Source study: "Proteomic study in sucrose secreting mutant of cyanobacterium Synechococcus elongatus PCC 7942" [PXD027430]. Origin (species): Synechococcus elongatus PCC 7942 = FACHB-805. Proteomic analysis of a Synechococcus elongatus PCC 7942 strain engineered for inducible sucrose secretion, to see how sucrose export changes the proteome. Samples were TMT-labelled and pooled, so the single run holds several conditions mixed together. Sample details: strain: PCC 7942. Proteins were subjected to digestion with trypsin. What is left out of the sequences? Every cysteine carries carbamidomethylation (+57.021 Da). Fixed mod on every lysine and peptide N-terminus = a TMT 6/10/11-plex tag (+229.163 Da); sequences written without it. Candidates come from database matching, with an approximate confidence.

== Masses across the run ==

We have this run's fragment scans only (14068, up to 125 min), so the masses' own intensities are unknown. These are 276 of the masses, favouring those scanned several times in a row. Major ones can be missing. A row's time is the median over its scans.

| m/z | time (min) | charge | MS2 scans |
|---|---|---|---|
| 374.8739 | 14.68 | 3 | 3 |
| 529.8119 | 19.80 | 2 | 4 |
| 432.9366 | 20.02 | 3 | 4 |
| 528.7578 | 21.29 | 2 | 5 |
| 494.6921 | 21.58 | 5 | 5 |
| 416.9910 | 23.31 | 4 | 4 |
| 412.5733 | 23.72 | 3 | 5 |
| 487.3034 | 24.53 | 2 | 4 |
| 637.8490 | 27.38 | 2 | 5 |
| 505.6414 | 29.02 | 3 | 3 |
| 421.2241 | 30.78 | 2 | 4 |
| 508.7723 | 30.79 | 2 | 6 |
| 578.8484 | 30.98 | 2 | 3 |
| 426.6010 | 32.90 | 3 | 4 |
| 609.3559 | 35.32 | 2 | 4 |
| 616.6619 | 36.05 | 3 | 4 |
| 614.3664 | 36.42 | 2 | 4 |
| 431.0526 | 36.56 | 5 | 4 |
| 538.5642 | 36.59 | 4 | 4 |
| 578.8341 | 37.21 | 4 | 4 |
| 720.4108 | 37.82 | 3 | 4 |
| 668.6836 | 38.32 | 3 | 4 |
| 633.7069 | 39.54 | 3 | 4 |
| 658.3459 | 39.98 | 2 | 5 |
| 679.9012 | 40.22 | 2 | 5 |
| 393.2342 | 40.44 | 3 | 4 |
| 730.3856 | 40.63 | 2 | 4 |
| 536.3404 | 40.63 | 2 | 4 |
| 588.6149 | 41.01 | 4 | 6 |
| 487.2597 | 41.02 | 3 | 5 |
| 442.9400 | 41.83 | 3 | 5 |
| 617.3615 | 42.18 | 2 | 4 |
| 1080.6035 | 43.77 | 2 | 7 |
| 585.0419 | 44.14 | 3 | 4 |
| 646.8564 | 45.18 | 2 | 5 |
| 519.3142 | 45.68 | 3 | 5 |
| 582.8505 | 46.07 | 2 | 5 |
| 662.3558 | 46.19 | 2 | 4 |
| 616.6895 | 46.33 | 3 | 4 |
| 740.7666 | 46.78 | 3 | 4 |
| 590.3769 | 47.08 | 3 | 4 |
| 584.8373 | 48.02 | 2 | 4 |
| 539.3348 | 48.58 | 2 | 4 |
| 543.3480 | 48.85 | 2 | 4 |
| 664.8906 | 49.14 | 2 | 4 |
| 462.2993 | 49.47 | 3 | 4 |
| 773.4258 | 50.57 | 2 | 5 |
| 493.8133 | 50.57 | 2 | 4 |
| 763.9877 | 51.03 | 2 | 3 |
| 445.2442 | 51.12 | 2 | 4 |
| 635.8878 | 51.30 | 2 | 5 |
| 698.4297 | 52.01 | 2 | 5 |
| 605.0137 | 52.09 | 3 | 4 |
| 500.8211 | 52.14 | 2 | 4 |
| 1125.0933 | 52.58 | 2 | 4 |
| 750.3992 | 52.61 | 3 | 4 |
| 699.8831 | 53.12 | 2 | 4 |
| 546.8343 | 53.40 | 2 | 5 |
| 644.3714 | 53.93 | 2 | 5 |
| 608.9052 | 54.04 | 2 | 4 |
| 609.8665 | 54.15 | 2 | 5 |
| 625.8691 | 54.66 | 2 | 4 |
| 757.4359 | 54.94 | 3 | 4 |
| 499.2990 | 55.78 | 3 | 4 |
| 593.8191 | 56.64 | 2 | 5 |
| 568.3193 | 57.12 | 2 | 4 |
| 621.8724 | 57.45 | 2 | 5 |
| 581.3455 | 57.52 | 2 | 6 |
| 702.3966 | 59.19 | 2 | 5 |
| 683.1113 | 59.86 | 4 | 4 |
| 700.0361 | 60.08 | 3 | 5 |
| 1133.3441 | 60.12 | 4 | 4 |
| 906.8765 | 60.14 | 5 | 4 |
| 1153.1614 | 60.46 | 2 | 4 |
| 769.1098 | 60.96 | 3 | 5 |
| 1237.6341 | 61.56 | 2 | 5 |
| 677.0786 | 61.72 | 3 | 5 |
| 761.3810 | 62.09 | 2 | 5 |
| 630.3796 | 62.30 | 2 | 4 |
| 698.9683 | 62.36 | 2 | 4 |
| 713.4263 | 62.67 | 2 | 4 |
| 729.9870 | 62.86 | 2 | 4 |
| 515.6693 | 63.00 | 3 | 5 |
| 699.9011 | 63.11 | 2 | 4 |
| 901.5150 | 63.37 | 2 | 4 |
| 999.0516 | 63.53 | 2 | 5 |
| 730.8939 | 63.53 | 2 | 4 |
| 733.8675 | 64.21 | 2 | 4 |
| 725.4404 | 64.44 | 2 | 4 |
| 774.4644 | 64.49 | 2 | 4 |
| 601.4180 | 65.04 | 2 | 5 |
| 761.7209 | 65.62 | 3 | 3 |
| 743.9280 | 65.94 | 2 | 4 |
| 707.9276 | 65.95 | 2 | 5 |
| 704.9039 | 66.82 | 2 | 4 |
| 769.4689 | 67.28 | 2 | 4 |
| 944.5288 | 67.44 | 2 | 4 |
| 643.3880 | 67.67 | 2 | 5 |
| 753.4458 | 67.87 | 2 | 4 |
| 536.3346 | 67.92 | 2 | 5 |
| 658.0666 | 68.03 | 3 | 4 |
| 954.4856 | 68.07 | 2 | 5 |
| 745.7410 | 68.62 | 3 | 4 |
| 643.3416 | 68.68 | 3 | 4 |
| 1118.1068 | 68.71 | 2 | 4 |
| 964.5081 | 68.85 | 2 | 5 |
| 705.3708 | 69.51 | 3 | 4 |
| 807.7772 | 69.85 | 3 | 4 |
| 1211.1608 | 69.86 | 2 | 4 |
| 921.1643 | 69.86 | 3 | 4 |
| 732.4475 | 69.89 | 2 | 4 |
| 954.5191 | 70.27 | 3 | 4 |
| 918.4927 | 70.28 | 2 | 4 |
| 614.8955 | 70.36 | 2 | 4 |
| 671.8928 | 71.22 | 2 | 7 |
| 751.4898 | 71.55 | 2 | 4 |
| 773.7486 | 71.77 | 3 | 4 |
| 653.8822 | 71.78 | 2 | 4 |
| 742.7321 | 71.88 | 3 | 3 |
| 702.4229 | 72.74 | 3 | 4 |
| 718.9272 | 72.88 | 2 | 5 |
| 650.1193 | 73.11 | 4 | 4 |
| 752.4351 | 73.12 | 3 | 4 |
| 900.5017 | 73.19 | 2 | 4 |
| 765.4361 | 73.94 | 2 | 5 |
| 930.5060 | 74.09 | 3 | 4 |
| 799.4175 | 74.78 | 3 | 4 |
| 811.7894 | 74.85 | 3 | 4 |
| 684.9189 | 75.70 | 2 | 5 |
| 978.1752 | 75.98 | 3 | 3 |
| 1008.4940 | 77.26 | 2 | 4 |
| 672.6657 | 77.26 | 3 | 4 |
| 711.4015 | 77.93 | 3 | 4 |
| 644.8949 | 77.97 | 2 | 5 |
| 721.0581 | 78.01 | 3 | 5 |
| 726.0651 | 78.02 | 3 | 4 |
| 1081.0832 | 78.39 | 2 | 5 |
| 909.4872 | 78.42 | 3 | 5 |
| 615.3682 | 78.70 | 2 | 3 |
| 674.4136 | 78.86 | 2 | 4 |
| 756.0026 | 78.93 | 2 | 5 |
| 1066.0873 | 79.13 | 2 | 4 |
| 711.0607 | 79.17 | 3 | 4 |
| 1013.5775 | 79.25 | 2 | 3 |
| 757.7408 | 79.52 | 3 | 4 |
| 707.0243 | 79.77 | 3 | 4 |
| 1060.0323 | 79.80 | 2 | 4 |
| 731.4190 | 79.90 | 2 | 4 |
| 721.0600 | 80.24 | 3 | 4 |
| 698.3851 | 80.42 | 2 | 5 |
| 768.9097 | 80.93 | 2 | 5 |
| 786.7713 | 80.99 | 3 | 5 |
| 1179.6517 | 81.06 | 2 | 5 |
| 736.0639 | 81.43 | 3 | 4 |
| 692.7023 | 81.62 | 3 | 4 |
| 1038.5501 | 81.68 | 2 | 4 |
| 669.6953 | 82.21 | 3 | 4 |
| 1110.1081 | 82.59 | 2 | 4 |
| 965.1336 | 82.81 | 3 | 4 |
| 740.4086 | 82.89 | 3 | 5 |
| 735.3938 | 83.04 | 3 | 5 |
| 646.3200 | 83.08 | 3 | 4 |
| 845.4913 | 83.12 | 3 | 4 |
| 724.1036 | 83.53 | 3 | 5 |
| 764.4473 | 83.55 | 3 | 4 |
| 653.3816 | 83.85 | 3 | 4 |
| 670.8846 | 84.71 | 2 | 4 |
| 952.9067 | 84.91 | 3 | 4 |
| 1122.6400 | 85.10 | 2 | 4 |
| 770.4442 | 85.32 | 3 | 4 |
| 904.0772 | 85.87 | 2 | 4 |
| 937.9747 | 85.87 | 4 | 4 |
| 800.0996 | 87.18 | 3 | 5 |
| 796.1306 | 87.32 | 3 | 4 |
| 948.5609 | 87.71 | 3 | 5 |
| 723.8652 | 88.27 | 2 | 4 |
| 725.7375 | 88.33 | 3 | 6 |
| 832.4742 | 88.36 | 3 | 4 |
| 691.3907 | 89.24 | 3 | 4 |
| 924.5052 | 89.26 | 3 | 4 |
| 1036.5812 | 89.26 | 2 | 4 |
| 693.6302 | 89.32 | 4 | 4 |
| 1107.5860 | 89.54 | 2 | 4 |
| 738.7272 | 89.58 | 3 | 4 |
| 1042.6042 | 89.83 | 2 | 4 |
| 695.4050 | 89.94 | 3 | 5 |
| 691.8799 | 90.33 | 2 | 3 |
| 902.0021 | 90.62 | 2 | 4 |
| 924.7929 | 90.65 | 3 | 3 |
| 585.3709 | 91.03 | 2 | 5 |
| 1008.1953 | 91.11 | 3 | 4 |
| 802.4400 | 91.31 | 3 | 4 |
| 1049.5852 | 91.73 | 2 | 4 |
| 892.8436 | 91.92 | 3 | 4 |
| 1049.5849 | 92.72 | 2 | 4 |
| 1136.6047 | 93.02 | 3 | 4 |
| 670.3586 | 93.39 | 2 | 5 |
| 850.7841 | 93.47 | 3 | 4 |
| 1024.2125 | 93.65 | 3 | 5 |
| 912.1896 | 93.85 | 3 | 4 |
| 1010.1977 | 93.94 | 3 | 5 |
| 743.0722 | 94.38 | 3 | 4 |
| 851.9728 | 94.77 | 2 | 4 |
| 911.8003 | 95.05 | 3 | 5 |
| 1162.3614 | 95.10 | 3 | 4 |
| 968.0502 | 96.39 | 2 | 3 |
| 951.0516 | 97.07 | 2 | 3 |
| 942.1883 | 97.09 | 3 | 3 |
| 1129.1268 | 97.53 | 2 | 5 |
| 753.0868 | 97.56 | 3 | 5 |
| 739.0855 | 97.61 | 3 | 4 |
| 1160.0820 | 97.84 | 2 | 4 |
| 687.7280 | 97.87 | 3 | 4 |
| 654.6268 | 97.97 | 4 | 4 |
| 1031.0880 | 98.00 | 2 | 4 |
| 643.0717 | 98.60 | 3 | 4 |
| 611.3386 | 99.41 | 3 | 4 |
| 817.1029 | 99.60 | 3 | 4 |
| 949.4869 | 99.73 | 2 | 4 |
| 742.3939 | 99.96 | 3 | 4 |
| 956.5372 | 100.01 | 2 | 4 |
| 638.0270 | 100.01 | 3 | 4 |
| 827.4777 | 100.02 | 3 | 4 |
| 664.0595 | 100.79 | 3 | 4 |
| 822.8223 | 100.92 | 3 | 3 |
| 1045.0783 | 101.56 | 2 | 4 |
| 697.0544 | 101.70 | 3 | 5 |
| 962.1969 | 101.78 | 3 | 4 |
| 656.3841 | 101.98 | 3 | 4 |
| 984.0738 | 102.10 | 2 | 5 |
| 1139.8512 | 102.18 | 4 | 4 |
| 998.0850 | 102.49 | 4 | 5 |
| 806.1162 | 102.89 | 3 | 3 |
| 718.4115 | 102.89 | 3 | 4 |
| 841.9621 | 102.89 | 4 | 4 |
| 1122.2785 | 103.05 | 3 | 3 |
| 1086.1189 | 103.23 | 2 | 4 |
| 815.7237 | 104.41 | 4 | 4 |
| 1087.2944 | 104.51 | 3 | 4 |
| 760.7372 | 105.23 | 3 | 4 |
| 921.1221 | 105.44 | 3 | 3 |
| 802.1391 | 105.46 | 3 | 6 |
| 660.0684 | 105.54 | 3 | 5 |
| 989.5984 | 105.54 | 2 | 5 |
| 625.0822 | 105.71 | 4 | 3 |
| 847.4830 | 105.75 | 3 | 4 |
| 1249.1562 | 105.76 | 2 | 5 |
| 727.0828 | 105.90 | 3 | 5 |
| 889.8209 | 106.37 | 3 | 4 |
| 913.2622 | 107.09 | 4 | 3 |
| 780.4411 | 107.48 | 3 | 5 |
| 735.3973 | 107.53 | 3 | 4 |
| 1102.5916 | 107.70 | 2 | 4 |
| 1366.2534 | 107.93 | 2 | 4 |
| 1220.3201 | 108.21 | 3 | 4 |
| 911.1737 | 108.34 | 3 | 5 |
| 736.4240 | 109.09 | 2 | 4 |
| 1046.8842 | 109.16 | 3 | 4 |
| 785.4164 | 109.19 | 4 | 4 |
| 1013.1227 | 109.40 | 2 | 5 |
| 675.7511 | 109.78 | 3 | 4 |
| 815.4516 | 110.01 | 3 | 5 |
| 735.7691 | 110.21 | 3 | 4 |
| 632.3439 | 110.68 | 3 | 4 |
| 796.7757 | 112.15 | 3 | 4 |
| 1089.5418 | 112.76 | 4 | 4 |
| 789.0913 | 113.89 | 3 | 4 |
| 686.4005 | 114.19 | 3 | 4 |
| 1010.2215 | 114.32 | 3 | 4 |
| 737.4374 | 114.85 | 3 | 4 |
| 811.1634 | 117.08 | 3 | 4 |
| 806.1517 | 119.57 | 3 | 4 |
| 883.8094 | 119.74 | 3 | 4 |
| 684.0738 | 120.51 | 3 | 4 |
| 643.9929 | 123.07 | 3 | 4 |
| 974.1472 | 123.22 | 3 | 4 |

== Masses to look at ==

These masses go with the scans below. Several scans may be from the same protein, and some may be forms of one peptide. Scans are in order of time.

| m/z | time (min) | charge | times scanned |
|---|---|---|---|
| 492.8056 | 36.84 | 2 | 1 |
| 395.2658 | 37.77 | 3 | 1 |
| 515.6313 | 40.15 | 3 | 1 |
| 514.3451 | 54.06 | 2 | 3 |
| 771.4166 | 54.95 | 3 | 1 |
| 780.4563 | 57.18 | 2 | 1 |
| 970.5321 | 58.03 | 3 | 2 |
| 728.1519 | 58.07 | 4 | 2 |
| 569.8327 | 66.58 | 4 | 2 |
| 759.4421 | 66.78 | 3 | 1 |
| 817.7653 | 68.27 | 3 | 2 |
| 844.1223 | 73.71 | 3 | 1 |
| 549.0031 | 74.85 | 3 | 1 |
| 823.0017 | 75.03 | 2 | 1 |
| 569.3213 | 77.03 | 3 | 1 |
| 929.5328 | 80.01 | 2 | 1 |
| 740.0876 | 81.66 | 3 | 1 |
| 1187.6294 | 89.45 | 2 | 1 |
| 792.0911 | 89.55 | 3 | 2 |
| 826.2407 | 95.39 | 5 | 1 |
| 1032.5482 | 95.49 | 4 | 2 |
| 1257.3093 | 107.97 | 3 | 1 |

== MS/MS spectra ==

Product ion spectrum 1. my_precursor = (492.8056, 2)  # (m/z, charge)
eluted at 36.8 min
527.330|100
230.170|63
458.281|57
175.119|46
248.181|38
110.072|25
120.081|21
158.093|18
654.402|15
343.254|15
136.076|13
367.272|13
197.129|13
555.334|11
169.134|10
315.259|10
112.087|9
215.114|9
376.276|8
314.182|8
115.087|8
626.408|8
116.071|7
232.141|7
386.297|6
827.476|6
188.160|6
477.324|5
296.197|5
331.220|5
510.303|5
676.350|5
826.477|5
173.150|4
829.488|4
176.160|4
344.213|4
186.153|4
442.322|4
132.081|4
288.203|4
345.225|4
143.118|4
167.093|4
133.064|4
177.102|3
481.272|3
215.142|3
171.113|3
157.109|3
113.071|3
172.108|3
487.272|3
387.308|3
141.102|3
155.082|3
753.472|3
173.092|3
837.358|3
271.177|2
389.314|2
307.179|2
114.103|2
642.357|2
Candidates, best first:
  LDPVVGR - almost certain
From: ATPase (Synpcc7942_0260, Q31RM7)
Ion assignments:
y5: 527.330
intact tag: 230.170
b2: 458.281
y1: 175.119
y1-NH3: 158.093
b4: 654.402
b1: 343.254
int(PV): 197.129
b3: 555.334
int(PV-CO): 169.134
a1: 315.259
imm(R-NH3): 112.087
y2-NH3: 215.114
y3-NH3: 314.182
a4: 626.408
y2: 232.141
int(PVV): 296.197
y5-NH3: 510.303
y1-H2O: 157.109
b5: 753.472
y6: 642.357

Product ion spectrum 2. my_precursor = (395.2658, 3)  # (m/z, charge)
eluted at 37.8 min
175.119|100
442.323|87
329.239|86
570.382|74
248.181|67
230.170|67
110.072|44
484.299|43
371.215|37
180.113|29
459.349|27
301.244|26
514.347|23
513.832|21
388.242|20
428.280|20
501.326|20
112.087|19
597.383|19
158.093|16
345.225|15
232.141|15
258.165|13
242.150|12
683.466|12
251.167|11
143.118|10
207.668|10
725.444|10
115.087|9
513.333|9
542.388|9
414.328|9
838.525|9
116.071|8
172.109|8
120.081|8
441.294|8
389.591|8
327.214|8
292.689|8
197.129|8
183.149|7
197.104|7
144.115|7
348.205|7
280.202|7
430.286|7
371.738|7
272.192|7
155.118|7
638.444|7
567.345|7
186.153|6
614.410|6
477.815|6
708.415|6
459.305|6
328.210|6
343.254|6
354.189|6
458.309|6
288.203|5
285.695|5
Candidates, best first:
  VIQILGRR - almost certain
From: ATPase (Synpcc7942_0260, Q31RM7)
Ion assignments:
y1: 175.119
b2: 442.323
b1: 329.239
b3: 570.382
intact tag: 230.170
y4-NH3: 484.299
y3-NH3: 371.215
a1: 301.244
y3: 388.242
y7^2: 428.280
y4: 501.326
imm(R-NH3): 112.087
y5-NH3: 597.383
y1-NH3: 158.093
int(IQ): 242.150
b4: 683.466
y4^2: 251.167
y6-NH3: 725.444
a3: 542.388
a2: 414.328
y7-NH3: 838.525
precursor-NH3^3: 389.591
int(LGR): 327.214
y6^2: 371.738
y5: 614.410

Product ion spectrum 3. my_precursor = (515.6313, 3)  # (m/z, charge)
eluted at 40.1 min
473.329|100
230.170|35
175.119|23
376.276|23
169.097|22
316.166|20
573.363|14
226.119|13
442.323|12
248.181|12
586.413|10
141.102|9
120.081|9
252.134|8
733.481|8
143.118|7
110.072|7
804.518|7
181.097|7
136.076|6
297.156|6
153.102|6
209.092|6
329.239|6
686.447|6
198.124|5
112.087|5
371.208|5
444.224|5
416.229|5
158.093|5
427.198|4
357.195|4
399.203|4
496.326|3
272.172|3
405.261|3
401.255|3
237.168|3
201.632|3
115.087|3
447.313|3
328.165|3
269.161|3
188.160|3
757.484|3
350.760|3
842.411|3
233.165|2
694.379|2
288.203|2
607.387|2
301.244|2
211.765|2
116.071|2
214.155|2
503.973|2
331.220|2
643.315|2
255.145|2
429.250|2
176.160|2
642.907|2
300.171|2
Candidates, best first:
  VIMLAQEEARR - almost certain
From: ATPase (Synpcc7942_0260, Q31RM7)
Ion assignments:
intact tag: 230.170
y1: 175.119
b3: 573.363
b2: 442.323
b1: 329.239
b4: 686.447
imm(R-NH3): 112.087
y1-NH3: 158.093
y3^2: 201.632
b5: 757.484
y7-NH3: 842.411
a1: 301.244
y2: 331.220
y5-NH3: 643.315

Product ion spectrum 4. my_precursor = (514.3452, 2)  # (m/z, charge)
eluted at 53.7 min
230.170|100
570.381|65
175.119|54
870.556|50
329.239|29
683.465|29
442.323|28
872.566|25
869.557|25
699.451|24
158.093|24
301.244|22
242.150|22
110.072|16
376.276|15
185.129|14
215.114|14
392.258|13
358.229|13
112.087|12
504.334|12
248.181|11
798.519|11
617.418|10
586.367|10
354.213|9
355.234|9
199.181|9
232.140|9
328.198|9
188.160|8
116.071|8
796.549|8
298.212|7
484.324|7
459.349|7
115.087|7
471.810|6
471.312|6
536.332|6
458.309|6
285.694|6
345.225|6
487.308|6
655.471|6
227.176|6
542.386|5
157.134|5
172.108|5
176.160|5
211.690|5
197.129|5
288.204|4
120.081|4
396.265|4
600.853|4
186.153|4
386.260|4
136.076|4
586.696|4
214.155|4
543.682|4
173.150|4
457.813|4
Relative to scan 2, the neutral mass is about 156.10 Da lighter. Recurring here: that scan's b1, b2, b3, b4 and y1. Moved by the same mass: scan 2's y3 to 232.140 (y2 here), y4 to 345.225 (y3 here), y5 to 458.309 (y4 here).
Candidates, best first:
  VIQILGR - almost certain
From: ATPase (Synpcc7942_0260, Q31RM7)
Ion assignments:
intact tag: 230.170
b3: 570.381
y1: 175.119
b1: 329.239
b4: 683.465
b2: 442.323
y6: 699.451
y1-NH3: 158.093
a1: 301.244
y2-NH3: 215.114
imm(R-NH3): 112.087
y5: 586.367
int(IQI): 355.234
y2: 232.140
y3-NH3: 328.198
b5: 796.549
y4: 458.309
y3: 345.225
a4: 655.471
a3: 542.386

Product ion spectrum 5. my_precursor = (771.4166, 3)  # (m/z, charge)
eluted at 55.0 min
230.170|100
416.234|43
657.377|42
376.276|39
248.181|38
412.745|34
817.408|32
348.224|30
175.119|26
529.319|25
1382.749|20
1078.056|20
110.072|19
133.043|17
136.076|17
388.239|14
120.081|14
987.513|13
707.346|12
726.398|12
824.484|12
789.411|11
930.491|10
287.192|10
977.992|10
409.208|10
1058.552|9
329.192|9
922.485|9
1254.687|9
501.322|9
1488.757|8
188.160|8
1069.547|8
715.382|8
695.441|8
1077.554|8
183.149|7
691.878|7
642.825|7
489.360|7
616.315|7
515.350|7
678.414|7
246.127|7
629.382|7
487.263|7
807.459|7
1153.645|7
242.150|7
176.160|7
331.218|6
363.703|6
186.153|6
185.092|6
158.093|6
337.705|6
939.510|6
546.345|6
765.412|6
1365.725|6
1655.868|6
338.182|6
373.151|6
Candidates, best first:
  GELQCIGATTLDEYRK - almost certain
From: ATPase (Synpcc7942_0260, Q31RM7)
Ion assignments:
intact tag: 230.170
b2: 416.234
b4: 657.377
y1: 376.276
y4^2: 412.745
b5: 817.408
y3^2: 348.224
b3: 529.319
y10: 1382.749
imm(C(cam)): 133.043
imm(Y): 136.076
a2: 388.239
b7: 987.513
y4: 824.484
a5: 789.411
b6: 930.491
b1: 287.192
b8: 1058.552
y5-NH3: 922.485
y8: 1254.687
a3: 501.322
b12: 1488.757
y3: 695.441
y10^2: 691.878
y2-NH3: 515.350
y3-NH3: 678.414
a4: 629.382
y4-NH3: 807.459
y7: 1153.645
int(LQ): 242.150
y5: 939.510
precursor-H2O^3: 765.412
y10-NH3: 1365.725
y12: 1655.868

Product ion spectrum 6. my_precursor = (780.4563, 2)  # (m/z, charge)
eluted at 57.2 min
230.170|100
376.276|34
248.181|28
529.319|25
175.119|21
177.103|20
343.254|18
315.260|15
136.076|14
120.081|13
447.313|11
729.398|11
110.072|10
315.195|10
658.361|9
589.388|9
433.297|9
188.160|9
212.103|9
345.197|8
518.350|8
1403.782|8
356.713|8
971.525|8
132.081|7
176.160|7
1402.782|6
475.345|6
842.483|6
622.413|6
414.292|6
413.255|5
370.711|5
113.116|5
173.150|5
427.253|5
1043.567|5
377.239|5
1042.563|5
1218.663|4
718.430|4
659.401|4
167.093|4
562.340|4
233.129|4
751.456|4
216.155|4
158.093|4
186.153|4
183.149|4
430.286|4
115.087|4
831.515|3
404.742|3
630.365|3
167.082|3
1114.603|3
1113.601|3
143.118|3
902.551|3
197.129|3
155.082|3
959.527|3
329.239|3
Candidates, best first:
  IADEALEAAAK - almost certain
From: ATPase (Synpcc7942_0260, Q31RM7)
Ion assignments:
intact tag: 230.170
y1: 376.276
b3: 529.319
b1: 343.254
a1: 315.260
y2: 447.313
b5: 729.398
b4: 658.361
y4: 589.388
y3: 518.350
b7: 971.525
b6: 842.483
b2: 414.292
b8 iso1: 1043.567
b8: 1042.563
y5: 718.430
y2-NH3: 430.286
y6: 831.515
a4: 630.365
b9 iso1: 1114.603
b9: 1113.601
y7: 902.551

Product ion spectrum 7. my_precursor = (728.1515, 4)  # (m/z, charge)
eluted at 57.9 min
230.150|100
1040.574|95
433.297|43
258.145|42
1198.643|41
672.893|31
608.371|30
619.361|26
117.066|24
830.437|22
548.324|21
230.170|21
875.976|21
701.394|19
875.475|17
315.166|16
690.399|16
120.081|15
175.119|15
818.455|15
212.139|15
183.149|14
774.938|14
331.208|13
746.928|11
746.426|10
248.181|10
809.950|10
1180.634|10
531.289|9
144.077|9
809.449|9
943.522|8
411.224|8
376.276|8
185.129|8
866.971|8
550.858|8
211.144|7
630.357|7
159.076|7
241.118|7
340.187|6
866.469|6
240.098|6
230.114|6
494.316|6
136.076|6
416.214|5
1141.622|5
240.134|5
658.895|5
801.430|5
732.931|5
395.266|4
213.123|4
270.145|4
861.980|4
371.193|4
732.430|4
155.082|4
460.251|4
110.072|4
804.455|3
Candidates, best first:
  TKTPTLDEFGSNLTQQAADGK - almost certain
From: ATPase (Synpcc7942_0260, Q31RM7)
Ion assignments:
y2: 433.297
b8^2: 672.893
b7^2: 608.371
y4: 619.361
y3: 548.324
intact tag: 230.170
b12^2 iso1: 875.976
b12^2: 875.475
int(SNL): 315.166
y5: 690.399
imm(F): 120.081
y6: 818.455
b10^2: 774.938
b9^2 iso1: 746.928
b9^2: 746.426
b11-H2O^2 iso1: 809.950
b11-H2O^2: 809.449
y1: 376.276
b12-H2O^2 iso1: 866.971
b6^2: 550.858
b12-H2O^2: 866.469
b5^2: 494.316
int(SNLT): 416.214
y6-NH3: 801.430
b3^2: 395.266

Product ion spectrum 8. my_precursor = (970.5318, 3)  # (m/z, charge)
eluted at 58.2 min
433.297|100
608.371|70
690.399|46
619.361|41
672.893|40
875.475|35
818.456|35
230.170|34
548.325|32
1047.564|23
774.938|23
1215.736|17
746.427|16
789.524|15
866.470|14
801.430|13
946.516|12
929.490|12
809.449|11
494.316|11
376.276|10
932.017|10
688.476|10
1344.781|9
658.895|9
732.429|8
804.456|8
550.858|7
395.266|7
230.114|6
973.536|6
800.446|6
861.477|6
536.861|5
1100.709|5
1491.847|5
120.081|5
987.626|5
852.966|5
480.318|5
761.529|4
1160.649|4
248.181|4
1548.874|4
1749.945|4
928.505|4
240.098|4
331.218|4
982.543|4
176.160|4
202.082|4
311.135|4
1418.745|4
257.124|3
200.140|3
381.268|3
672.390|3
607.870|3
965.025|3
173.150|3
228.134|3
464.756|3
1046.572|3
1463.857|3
Same neutral mass as scan 7, at another charge and at about the same time. Shared peaks include that scan's b10^2, b12^2, y1, y2, y3, y4, y5 and y6.
Candidates, best first:
  TKTPTLDEFGSNLTQQAADGK - almost certain
From: ATPase (Synpcc7942_0260, Q31RM7)
Ion assignments:
y2: 433.297
b7^2: 608.371
y5: 690.399
y4: 619.361
b8^2: 672.893
b12^2: 875.475
y6: 818.456
intact tag: 230.170
y3: 548.325
y8: 1047.564
b10^2: 774.938
b7: 1215.736
b9^2: 746.427
b3: 789.524
b12-H2O^2: 866.470
y6-NH3: 801.430
y7: 946.516
y7-NH3: 929.490
b11-H2O^2: 809.449
b5^2: 494.316
y1: 376.276
b13^2: 932.017
b2: 688.476
b8: 1344.781
b6^2: 550.858
b3^2: 395.266
int(TQ): 230.114
b14-H2O^2: 973.536
y6-H2O: 800.446
b6: 1100.709
b9: 1491.847
imm(F): 120.081
b5: 987.626
a3: 761.529
y9: 1160.649
b10: 1548.874
b12: 1749.945
y7-H2O: 928.505
b1: 331.218
b14^2: 982.543
int(SN): 202.082
y12: 1418.745
int(QQ): 257.124
int(NL-CO): 200.140
y5-H2O: 672.390
int(NL): 228.134
y7-H2O^2: 464.756
b15^2: 1046.572
a9: 1463.857

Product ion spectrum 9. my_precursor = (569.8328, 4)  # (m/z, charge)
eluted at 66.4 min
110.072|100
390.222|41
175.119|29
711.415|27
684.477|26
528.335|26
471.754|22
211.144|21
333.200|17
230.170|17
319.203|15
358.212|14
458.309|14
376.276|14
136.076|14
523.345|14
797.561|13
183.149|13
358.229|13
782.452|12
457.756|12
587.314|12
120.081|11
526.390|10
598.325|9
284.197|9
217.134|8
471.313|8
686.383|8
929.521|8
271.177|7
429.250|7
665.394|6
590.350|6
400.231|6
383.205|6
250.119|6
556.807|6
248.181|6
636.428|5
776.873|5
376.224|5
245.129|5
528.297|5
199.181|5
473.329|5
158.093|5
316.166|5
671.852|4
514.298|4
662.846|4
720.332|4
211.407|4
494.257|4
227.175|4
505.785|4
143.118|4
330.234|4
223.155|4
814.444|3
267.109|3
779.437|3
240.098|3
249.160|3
Candidates, best first:
  QLGHNYIGTEHLLLGLIR - almost certain
From: ATPase (Synpcc7942_0260, Q31RM7)
Ion assignments:
imm(H): 110.072
b5^2: 390.222
y1: 175.119
y6: 684.477
b3: 528.335
b6^2: 471.754
b4^2: 333.200
intact tag: 230.170
y4: 458.309
imm(Y): 136.076
y7: 797.561
b1: 358.229
b9-H2O^2: 598.325
int(LLG): 284.197
b2: 471.313
b15-H2O^2: 929.521
y2-NH3: 271.177
b4: 665.394
b8^2: 556.807
b7^2: 528.297
int(LL-CO): 199.181
y1-NH3: 158.093
b10^2: 671.852
b10-H2O^2: 662.846
int(LL): 227.175
a1: 330.234
int(EH): 267.109
b5: 779.437

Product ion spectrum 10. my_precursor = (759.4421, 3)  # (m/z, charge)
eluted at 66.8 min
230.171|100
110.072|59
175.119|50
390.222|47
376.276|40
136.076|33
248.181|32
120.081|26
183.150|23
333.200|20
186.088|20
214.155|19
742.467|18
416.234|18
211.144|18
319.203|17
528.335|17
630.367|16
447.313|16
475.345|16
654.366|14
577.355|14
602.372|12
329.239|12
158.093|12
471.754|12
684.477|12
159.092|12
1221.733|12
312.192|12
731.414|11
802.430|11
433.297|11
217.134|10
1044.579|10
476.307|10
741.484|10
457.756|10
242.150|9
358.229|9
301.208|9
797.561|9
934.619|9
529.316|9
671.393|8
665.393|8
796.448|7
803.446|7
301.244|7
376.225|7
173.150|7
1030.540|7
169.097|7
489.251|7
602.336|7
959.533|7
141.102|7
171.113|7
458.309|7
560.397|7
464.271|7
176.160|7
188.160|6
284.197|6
The same neutral mass as scan 9, at another charge and at about the same time. The peaks in common include that scan's b4, b4^2, b5^2, b6^2, y1, y4, y6 and y7.
Candidates, best first:
  QLGHNYIGTEHLLLGLIR - almost certain
From: ATPase (Synpcc7942_0260, Q31RM7)
Ion assignments:
intact tag: 230.171
imm(H): 110.072
y1: 175.119
b5^2: 390.222
imm(Y): 136.076
b4^2: 333.200
b3: 528.335
y1-NH3: 158.093
b6^2: 471.754
y6: 684.477
y11: 1221.733
b1: 358.229
y7: 797.561
y8: 934.619
b4: 665.393
y4: 458.309
int(LLG): 284.197

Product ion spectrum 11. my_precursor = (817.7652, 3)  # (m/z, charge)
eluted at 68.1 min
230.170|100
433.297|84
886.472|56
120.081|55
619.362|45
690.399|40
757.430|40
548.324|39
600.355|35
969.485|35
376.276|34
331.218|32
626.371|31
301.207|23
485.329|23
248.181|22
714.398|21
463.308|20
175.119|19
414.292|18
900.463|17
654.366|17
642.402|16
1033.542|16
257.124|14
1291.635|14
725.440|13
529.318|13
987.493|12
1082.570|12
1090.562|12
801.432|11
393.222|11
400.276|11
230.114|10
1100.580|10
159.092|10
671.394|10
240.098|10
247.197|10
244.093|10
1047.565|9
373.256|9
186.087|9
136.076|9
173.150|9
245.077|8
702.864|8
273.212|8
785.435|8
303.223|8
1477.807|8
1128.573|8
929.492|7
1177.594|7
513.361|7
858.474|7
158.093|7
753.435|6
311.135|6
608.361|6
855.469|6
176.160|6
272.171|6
Against scan 8, this peptide measures about 458.30 Da lighter. The peaks in common include that scan's b1, y1, y2, y3, y4, y5 and y8. Shifted by that mass: that scan's b5 to 529.318 (b3 here), b6 to 642.402 (b4 here), b7 to 757.430 (b5 here), b8 to 886.472 (b6 here), b9 to 1033.542 (b7 here).
Candidates, best first:
  TPTLDEFGSNLTQQAADGK - almost certain
From: ATPase (Synpcc7942_0260, Q31RM7)
Ion assignments:
intact tag: 230.170
y2: 433.297
b6: 886.472
imm(F): 120.081
y4: 619.362
y5: 690.399
b5: 757.430
y3: 548.324
y1: 376.276
b1: 331.218
b4: 642.402
b7: 1033.542
int(QQ): 257.124
b10: 1291.635
b3: 529.318
b8: 1090.562
y6-NH3: 801.432
a2: 400.276
int(TQ): 230.114
int(ADG): 244.093
y8: 1047.565
int(DE): 245.077
a1: 303.223
y7-NH3: 929.492
b9: 1177.594
a6: 858.474

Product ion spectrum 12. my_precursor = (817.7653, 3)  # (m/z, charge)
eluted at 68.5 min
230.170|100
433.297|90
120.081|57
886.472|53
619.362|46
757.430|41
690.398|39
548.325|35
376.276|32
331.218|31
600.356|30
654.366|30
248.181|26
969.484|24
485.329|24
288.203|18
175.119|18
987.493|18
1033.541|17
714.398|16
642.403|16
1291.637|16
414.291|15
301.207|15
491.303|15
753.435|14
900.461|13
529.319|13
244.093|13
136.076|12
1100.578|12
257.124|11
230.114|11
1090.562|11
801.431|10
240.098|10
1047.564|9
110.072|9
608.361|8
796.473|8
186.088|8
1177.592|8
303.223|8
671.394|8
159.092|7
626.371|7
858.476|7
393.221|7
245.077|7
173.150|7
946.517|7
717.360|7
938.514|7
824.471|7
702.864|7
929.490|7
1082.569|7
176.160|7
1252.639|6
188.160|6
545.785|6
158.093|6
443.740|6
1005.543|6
The same precursor as scan 11 and at about the same time. The peaks in common include that scan's b9, b10, y1, y2, y3, y4, y5 and y8.
Candidates, best first:
  TPTLDEFGSNLTQQAADGK - almost certain
From: ATPase (Synpcc7942_0260, Q31RM7)
Ion assignments:
intact tag: 230.170
y2: 433.297
imm(F): 120.081
b6: 886.472
y4: 619.362
b5: 757.430
y5: 690.398
y3: 548.325
y1: 376.276
b1: 331.218
b7: 1033.541
b4: 642.403
b10: 1291.637
b3: 529.319
int(ADG): 244.093
int(QQ): 257.124
int(TQ): 230.114
b8: 1090.562
y6-NH3: 801.431
y8: 1047.564
b9: 1177.592
a1: 303.223
a6: 858.476
int(DE): 245.077
y7: 946.517
y7-NH3: 929.490
a7: 1005.543

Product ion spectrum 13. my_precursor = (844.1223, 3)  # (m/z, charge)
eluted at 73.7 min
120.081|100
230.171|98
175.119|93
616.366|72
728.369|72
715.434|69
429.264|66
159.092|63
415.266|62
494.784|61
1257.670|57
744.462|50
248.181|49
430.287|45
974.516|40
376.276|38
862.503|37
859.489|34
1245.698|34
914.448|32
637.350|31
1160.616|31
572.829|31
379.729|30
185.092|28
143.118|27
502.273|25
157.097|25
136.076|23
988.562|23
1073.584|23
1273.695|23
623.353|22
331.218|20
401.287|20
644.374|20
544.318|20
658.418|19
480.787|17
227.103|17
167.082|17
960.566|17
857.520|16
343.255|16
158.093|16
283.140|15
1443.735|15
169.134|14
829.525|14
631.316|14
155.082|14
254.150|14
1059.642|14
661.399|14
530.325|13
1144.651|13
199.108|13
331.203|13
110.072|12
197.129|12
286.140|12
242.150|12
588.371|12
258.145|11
Candidates, best first:
  RFQPVMVGEPSVDDTIEILR - almost certain
From: ATPase (Synpcc7942_0260, Q31RM7)
Ion assignments:
imm(F): 120.081
intact tag: 230.171
y1: 175.119
b5^2: 429.264
b6^2: 494.784
y11: 1257.670
y6: 744.462
y8: 974.516
y7: 859.489
a9: 1245.698
b9^2: 637.350
y10: 1160.616
b8^2: 572.829
b4^2: 379.729
int(PS): 185.092
int(VG): 157.097
b6: 988.562
y9: 1073.584
b9: 1273.695
y3: 401.287
b3-NH3: 644.374
b7^2: 544.318
int(EP): 227.103
int(PS-H2O): 167.082
a6: 960.566
b5: 857.520
y1-NH3: 158.093
y13: 1443.735
int(PV-CO): 169.134
a5: 829.525
b3: 661.399
y4: 530.325
b8: 1144.651
int(EP-CO): 199.108
b3^2: 331.203
int(PV): 197.129
int(VGE): 286.140

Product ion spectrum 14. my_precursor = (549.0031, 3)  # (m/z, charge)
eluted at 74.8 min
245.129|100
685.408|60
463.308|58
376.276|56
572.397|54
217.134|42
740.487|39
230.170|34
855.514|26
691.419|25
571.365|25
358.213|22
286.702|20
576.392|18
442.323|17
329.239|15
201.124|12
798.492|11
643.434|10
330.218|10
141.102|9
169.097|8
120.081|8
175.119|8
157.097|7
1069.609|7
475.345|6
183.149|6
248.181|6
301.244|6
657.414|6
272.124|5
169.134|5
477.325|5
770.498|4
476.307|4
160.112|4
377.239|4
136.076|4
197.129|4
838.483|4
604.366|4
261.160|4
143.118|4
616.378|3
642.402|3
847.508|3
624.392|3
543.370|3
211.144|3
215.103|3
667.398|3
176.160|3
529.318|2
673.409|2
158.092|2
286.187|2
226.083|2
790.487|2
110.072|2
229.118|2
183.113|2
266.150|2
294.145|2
Candidates, best first:
  VLENLGVDLSK - almost certain
From: ATPase (Synpcc7942_0260, Q31RM7)
Ion assignments:
b4: 685.408
y2: 463.308
y1: 376.276
intact tag: 230.170
b6: 855.514
y4: 691.419
b3: 571.365
y3: 576.392
b2: 442.323
b1: 329.239
int(LS): 201.124
b5: 798.492
int(GV): 157.097
b8: 1069.609
a1: 301.244
a4: 657.414
int(GVD): 272.124
a5: 770.498
b6-NH3: 838.483
y6: 847.508
a3: 543.370
int(VD): 215.103
b4-H2O: 667.398
y4-H2O: 673.409
y5: 790.487
int(DL): 229.118
int(LS-H2O): 183.113

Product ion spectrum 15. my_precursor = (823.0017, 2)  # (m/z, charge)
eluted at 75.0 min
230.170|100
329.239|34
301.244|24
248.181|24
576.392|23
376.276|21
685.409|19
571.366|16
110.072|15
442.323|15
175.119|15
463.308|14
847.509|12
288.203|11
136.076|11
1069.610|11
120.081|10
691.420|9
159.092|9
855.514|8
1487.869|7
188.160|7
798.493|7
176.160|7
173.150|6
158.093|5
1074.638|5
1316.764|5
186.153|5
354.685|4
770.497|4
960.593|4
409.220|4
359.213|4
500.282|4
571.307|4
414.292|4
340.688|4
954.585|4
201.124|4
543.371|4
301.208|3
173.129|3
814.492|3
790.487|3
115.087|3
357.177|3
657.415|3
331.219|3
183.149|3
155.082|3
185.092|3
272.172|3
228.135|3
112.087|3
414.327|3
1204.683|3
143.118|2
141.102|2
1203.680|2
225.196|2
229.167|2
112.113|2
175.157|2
Same neutral mass as scan 14, in a different charge state and at about the same time. The peaks in common include that scan's b6, b8, y1, y2, y3, y4, y5 and y6.
Candidates, best first:
  VLENLGVDLSK - almost certain
From: ATPase (Synpcc7942_0260, Q31RM7)
Ion assignments:
intact tag: 230.170
b1: 329.239
a1: 301.244
y3: 576.392
y1: 376.276
b4: 685.409
b3: 571.366
b2: 442.323
y2: 463.308
y6: 847.509
b8: 1069.610
y4: 691.420
b6: 855.514
b5: 798.493
y8: 1074.638
y10: 1316.764
a5: 770.497
y7: 960.593
b7: 954.585
int(LS): 201.124
a3: 543.371
int(LS-CO): 173.129
precursor-NH3^2: 814.492
y5: 790.487
int(LEN): 357.177
a4: 657.415
int(NL): 228.135
a2: 414.327
y9 iso1: 1204.683
y9: 1203.680

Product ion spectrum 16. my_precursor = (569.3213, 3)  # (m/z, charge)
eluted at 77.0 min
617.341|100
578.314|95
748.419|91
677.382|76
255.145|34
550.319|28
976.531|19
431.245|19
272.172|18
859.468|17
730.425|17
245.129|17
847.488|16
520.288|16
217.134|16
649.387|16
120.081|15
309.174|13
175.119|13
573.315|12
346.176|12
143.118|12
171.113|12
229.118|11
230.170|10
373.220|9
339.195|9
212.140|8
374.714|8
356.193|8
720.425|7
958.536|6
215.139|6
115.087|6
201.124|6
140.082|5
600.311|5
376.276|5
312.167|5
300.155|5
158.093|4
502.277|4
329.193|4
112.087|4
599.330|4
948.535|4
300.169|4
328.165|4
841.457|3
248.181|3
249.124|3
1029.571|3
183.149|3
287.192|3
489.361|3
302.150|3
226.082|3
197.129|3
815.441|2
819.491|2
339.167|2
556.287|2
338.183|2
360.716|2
Candidates, best first:
  GSGFVAVEIPFTPR - almost certain
From: ATPase (Synpcc7942_0260, Q31RM7)
Ion assignments:
y5: 617.341
b4: 578.314
b6: 748.419
b5: 677.382
y2-NH3: 255.145
a4: 550.319
b8: 976.531
b3: 431.245
y2: 272.172
y7: 859.468
y6: 730.425
int(PF): 245.129
b7: 847.488
y4: 520.288
int(PF-CO): 217.134
a5: 649.387
imm(F): 120.081
y5^2: 309.174
y1: 175.119
int(PFT): 346.176
int(VA-CO): 143.118
int(VA): 171.113
int(VE): 229.118
intact tag: 230.170
y3: 373.220
y3-NH3: 356.193
a6: 720.425
y8: 958.536
int(VE-CO): 201.124
y5-NH3: 600.311
int(AVE): 300.155
y1-NH3: 158.093
y4-H2O: 502.277
imm(R-NH3): 112.087
y5-H2O: 599.330
a8: 948.535
y5-H2O^2: 300.169
int(PFT-H2O): 328.165
y7-H2O: 841.457
int(FT): 249.124
y9: 1029.571
b1: 287.192
a7: 819.491

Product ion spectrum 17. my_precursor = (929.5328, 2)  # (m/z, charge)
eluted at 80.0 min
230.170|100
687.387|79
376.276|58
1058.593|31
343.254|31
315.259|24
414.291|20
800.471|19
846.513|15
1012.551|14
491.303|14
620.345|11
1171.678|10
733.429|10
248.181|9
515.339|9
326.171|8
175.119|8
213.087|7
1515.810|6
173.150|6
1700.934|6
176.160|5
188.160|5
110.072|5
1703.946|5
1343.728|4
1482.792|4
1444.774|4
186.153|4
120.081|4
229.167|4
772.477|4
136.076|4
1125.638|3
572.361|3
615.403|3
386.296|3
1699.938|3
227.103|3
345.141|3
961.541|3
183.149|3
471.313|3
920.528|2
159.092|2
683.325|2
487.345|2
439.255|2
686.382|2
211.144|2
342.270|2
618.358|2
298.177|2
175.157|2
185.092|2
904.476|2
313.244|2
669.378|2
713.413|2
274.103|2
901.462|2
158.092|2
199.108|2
Candidates, best first:
  IATGDIPDILEDK - almost certain
From: ATPase (Synpcc7942_0260, Q31RM7)
Ion assignments:
intact tag: 230.170
b5: 687.387
y1: 376.276
y7: 1058.593
b1: 343.254
a1: 315.259
b2: 414.291
b6: 800.471
y5: 846.513
b8: 1012.551
y2: 491.303
y3: 620.345
y8: 1171.678
y4: 733.429
b3: 515.339
int(DIP): 326.171
int(PD): 213.087
y12: 1515.810
y10: 1343.728
b12: 1482.792
y11: 1444.774
a6: 772.477
b9: 1125.638
b4: 572.361
a2: 386.296
int(ATGD): 345.141
y6: 961.541
int(IP-CO): 183.149
precursor-H2O^2: 920.528
int(PDILED): 683.325
a3: 487.345
int(IPDI): 439.255
int(IP): 211.144
int(PD-CO): 185.092
b5-H2O: 669.378
int(TGD): 274.103

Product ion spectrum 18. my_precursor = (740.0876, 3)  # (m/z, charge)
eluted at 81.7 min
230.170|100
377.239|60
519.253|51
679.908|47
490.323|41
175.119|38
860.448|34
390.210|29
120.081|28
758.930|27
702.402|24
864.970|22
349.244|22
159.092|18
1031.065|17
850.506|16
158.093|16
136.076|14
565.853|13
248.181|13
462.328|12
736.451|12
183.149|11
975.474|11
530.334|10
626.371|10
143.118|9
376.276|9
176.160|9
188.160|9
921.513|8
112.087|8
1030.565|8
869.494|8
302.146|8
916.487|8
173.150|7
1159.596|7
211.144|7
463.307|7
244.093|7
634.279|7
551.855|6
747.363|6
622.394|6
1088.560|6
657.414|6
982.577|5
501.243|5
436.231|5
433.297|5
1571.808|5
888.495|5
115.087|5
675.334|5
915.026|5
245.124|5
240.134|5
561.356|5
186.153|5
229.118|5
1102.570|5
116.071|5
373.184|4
Candidates, best first:
  FLPDKAIDLIDEAGSR - almost certain
From: ATPase (Synpcc7942_0260, Q31RM7)
Ion assignments:
intact tag: 230.170
b1: 377.239
y5: 519.253
b8^2: 679.908
b2: 490.323
y1: 175.119
y8: 860.448
y4: 390.210
imm(F): 120.081
y12^2: 758.930
b4: 702.402
y14^2: 864.970
a1: 349.244
b11^2: 850.506
y1-NH3: 158.093
b6^2: 565.853
a2: 462.328
b9^2: 736.451
int(LP-CO): 183.149
y9: 975.474
b5^2: 530.334
y15^2: 921.513
imm(R-NH3): 112.087
int(PDKAID): 869.494
y3-NH3: 302.146
y11: 1159.596
int(LP): 211.144
y6: 634.279
y7: 747.363
b7^2: 622.394
y10: 1088.560
int(DKAI): 657.414
y5-H2O: 501.243
b12^2: 915.026
y2-NH3: 245.124
int(ID): 229.118
y4-NH3: 373.184

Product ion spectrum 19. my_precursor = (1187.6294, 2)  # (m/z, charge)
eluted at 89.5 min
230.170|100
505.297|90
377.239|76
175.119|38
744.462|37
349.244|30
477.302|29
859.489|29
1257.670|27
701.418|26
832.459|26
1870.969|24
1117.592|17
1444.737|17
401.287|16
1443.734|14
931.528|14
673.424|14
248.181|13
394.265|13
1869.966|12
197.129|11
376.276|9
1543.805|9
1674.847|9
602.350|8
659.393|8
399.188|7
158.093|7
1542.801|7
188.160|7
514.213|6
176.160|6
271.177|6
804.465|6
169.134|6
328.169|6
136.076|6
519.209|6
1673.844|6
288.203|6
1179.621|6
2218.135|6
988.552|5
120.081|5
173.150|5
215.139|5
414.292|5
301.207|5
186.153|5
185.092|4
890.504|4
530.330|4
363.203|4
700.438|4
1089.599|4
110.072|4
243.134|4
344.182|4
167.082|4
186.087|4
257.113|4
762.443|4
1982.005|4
Relative to scan 13, the neutral mass is about 156.10 Da lighter. Recurring here: scan 13's y1, y3, y4, y6, y7, y11 and y13. Moved by the same mass: scan 13's b3 to 505.297 (b2 here), b5 to 701.418 (b4 here), b6 to 832.459 (b5 here), b8 to 988.552 (b7 here), b9 to 1117.592 (b8 here).
Candidates, best first:
  FQPVMVGEPSVDDTIEILR - almost certain
From: ATPase (Synpcc7942_0260, Q31RM7)
Ion assignments:
intact tag: 230.170
b2: 505.297
b1: 377.239
y1: 175.119
y6: 744.462
a1: 349.244
a2: 477.302
y7: 859.489
y11: 1257.670
b4: 701.418
b5: 832.459
y17 iso1: 1870.969
b8: 1117.592
y13 iso1: 1444.737
y3: 401.287
y13: 1443.734
b6: 931.528
a4: 673.424
y17: 1869.966
int(PV): 197.129
y14 iso1: 1543.805
y15 iso1: 1674.847
b3: 602.350
int(PSVD): 399.188
y1-NH3: 158.093
y14: 1542.801
int(PSVDD): 514.213
y2-NH3: 271.177
a5: 804.465
int(PV-CO): 169.134
int(PVM): 328.169
y15: 1673.844
y2: 288.203
b7: 988.552
imm(F): 120.081
int(TI): 215.139
int(PS): 185.092
y4: 530.330
a8: 1089.599
int(IE): 243.134
int(TIE): 344.182
int(PS-H2O): 167.082

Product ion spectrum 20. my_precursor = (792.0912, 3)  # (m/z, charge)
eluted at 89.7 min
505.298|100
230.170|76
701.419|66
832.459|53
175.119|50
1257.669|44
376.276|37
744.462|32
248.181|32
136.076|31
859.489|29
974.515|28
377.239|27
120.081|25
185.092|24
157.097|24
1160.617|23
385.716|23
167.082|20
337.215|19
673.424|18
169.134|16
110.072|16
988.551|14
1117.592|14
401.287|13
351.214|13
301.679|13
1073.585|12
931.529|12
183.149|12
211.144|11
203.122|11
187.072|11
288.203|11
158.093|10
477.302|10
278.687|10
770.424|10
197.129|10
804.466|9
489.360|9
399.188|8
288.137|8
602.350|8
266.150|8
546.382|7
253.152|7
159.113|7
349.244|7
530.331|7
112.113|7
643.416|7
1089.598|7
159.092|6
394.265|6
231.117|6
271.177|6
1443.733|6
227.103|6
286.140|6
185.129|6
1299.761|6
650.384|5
The same neutral mass as scan 19, in a different charge state and at about the same time. The peaks in common include that scan's y1, y2, y3, y4, y6, y7, y11 and y13.
Candidates, best first:
  FQPVMVGEPSVDDTIEILR - almost certain
From: ATPase (Synpcc7942_0260, Q31RM7)
Ion assignments:
b2: 505.298
intact tag: 230.170
b4: 701.419
b5: 832.459
y1: 175.119
y11: 1257.669
y6: 744.462
y7: 859.489
y8: 974.515
b1: 377.239
imm(F): 120.081
int(PS): 185.092
int(VG): 157.097
y10: 1160.617
int(PS-H2O): 167.082
a4: 673.424
int(PV-CO): 169.134
b7: 988.551
b8: 1117.592
y3: 401.287
y9: 1073.585
b6: 931.529
int(VM-CO): 203.122
int(GE): 187.072
y2: 288.203
y1-NH3: 158.093
a2: 477.302
int(PV): 197.129
a5: 804.466
int(PSVD): 399.188
int(MVG): 288.137
b3: 602.350
a1: 349.244
y4: 530.331
y5: 643.416
a8: 1089.598
int(VM): 231.117
y2-NH3: 271.177
y13: 1443.733
int(EP): 227.103
int(VGE): 286.140

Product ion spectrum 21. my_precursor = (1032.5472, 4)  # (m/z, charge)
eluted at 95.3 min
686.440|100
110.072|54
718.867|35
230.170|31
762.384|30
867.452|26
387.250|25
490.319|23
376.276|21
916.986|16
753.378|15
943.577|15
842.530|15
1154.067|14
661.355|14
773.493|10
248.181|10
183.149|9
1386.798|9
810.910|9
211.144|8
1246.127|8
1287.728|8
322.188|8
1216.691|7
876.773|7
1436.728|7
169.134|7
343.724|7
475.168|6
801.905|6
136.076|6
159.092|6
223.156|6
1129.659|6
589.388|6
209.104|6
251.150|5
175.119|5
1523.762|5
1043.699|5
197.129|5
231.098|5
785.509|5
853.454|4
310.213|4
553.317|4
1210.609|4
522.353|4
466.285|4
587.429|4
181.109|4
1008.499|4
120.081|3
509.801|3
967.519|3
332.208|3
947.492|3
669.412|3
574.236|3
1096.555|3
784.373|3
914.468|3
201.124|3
Candidates, best first:
  KADGTSSTDDSPIVTEEDIAHIVASWTGVPVNK - almost certain
From: ATPase (Synpcc7942_0260, Q31RM7)
Ion assignments:
y4: 686.440
imm(H): 110.072
b10^2: 718.867
intact tag: 230.170
b11^2: 762.384
b13^2: 867.452
b3^2: 387.250
y2: 490.319
y1: 376.276
b14^2: 916.986
b11-H2O^2: 753.378
y7: 943.577
y6: 842.530
b18^2: 1154.067
b9^2: 661.355
b3: 773.493
int(PI-CO): 183.149
y11: 1386.798
b12^2: 810.910
int(PI): 211.144
b20^2: 1246.127
y10: 1287.728
int(IAH): 322.188
y9: 1216.691
b21^3: 876.773
b10: 1436.728
int(VP-CO): 169.134
y4^2: 343.724
int(TEED): 475.168
b12-H2O^2: 801.905
imm(W): 159.092
int(HI-CO): 223.156
y8: 1129.659
y3: 589.388
int(AH): 209.104
int(HI): 251.150
b11: 1523.762
int(VP): 197.129
int(TE): 231.098
y5: 785.509
int(PIV): 310.213
b7^2: 553.317
b19^2: 1210.609
b5^2: 466.285
b1: 587.429
int(AH-CO): 181.109
b6^2: 509.801
b15^2: 967.519
b23^3: 947.492
y4-NH3: 669.412
b17^2: 1096.555
b22^3: 914.468
int(VT): 201.124

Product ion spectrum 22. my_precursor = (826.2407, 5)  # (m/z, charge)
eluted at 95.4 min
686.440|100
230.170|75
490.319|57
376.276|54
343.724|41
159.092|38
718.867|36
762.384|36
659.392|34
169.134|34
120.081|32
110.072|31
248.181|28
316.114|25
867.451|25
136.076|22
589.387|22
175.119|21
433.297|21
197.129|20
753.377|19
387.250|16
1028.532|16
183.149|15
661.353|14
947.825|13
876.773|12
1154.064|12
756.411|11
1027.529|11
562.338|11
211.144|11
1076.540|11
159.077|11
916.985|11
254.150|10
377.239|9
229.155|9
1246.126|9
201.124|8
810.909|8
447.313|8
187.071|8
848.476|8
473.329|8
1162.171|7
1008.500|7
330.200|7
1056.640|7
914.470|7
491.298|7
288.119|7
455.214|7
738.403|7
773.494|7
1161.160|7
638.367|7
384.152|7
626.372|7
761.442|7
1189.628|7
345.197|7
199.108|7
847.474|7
Same neutral mass as scan 21, at another charge and at about the same time. Shared peaks include scan 21's b20^2, b21^3, b22^3, y1, y2, y3, y4 and y4^2.
Candidates, best first:
  KADGTSSTDDSPIVTEEDIAHIVASWTGVPVNK - highly likely
From: ATPase (Synpcc7942_0260, Q31RM7)
Ion assignments:
y4: 686.440
intact tag: 230.170
y2: 490.319
y1: 376.276
y4^2: 343.724
imm(W): 159.092
b10^2: 718.867
b11^2: 762.384
int(VP-CO): 169.134
imm(H): 110.072
b13^2: 867.451
y3: 589.387
int(VP): 197.129
b11-H2O^2: 753.377
b3^2: 387.250
int(PI-CO): 183.149
b9^2: 661.353
b21^3: 876.773
b18^2: 1154.064
int(PI): 211.144
int(GT): 159.077
b14^2: 916.985
int(GVP): 254.150
b20^2: 1246.126
int(VT): 201.124
b12^2: 810.909
int(AD): 187.071
b22^3: 914.470
b3: 773.494
Probably mixed in: FPYTTSTPGNNFASTPEGK (3+, m/z 825.43): y2 433.297, y3 562.338, y4 659.392, b4 738.403, y6 847.474, b7 1027.529

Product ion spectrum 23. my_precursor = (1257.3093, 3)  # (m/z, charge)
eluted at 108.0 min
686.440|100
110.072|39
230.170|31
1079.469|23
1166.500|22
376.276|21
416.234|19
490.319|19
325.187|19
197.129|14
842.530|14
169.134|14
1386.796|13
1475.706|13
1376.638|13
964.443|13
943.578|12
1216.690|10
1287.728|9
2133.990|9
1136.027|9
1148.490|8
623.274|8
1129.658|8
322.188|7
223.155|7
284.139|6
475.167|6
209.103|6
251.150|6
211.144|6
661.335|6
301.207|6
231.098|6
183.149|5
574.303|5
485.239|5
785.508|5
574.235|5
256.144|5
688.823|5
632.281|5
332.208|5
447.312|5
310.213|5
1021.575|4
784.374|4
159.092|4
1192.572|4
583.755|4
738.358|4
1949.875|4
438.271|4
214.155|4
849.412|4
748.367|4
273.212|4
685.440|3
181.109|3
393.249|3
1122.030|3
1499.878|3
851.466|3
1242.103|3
Against scan 21, the neutral mass is about 357.25 Da lighter. Recurring here: that scan's y4, y5, y6, y7, y8, y9, y10 and y11. Shifted by that mass: scan 21's b3 to 416.234 (b2 here), b10 to 1079.469 (b9 here), b11 to 1166.500 (b10 here).
Candidates, best first:
  ADGTSSTDDSPIVTEEDIAHIVASWTGVPVNK - almost certain
From: ATPase (Synpcc7942_0260, Q31RM7)
Ion assignments:
y4: 686.440
imm(H): 110.072
intact tag: 230.170
b9: 1079.469
b10: 1166.500
y1: 376.276
b2: 416.234
y2: 490.319
int(VP): 197.129
y6: 842.530
int(VP-CO): 169.134
y11: 1386.796
b13: 1475.706
b12: 1376.638
b8: 964.443
y7: 943.578
y9: 1216.690
y10: 1287.728
b19: 2133.990
b20^2: 1136.027
b10-H2O: 1148.490
y8: 1129.658
int(IAH): 322.188
int(HI-CO): 223.155
int(TEED): 475.167
int(AH): 209.103
int(HI): 251.150
int(PI): 211.144
b5: 661.335
b1: 301.207
int(TE): 231.098
int(PI-CO): 183.149
b4: 574.303
y5: 785.508
int(PIV): 310.213
imm(W): 159.092
b21^2: 1192.572
b17: 1949.875
b7: 849.412
b6: 748.367
a1: 273.212
int(AH-CO): 181.109
y12: 1499.878
b22^2: 1242.103

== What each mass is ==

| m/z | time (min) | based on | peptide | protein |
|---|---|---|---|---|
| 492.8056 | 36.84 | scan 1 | LDPVVGR | ATPase (Q31RM7) |
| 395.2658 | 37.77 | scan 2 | VIQILGRR | ATPase (Q31RM7) |
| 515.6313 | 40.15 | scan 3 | VIMLAQEEARR | ATPase (Q31RM7) |
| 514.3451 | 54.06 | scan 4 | VIQILGR | ATPase (Q31RM7) |
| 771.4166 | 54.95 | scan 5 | GELQCIGATTLDEYRK | ATPase (Q31RM7) |
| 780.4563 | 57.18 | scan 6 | IADEALEAAAK | ATPase (Q31RM7) |
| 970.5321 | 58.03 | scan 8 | TKTPTLDEFGSNLTQQAADGK | ATPase (Q31RM7) |
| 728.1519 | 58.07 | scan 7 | TKTPTLDEFGSNLTQQAADGK | ATPase (Q31RM7) |
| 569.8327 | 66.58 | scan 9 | QLGHNYIGTEHLLLGLIR | ATPase (Q31RM7) |
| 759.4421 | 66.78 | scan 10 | QLGHNYIGTEHLLLGLIR | ATPase (Q31RM7) |
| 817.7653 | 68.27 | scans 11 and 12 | TPTLDEFGSNLTQQAADGK | ATPase (Q31RM7) |
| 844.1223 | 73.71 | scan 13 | RFQPVMVGEPSVDDTIEILR | ATPase (Q31RM7) |
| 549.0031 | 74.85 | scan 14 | VLENLGVDLSK | ATPase (Q31RM7) |
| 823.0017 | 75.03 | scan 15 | VLENLGVDLSK | ATPase (Q31RM7) |
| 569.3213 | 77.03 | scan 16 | GSGFVAVEIPFTPR | ATPase (Q31RM7) |
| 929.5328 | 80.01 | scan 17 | IATGDIPDILEDK | ATPase (Q31RM7) |
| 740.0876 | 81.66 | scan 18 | FLPDKAIDLIDEAGSR | ATPase (Q31RM7) |
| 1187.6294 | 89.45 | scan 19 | FQPVMVGEPSVDDTIEILR | ATPase (Q31RM7) |
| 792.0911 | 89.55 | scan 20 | FQPVMVGEPSVDDTIEILR | ATPase (Q31RM7) |
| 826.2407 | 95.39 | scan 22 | KADGTSSTDDSPIVTEEDIAHIVASWTGVPVNK | ATPase (Q31RM7) |
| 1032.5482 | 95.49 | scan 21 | KADGTSSTDDSPIVTEEDIAHIVASWTGVPVNK | ATPase (Q31RM7) |
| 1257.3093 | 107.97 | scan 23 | ADGTSSTDDSPIVTEEDIAHIVASWTGVPVNK | ATPase (Q31RM7) |

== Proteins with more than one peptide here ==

- Scans 1, 2, 3, 4, 5, 6, 7, 8, 9, 10, 11, 12, 13, 14, 15, 16, 17, 18, 19, 20, 21, 22 and 23: 17 peptides of ATPase (Synpcc7942_0260, Q31RM7). These scans cover residues 12-22, 70-83, 97-114, 123-133, 157-184, 191-198, 224-236, 306-321, 332-351, 365-375, 385-400 and 460-492 of its 824 residues.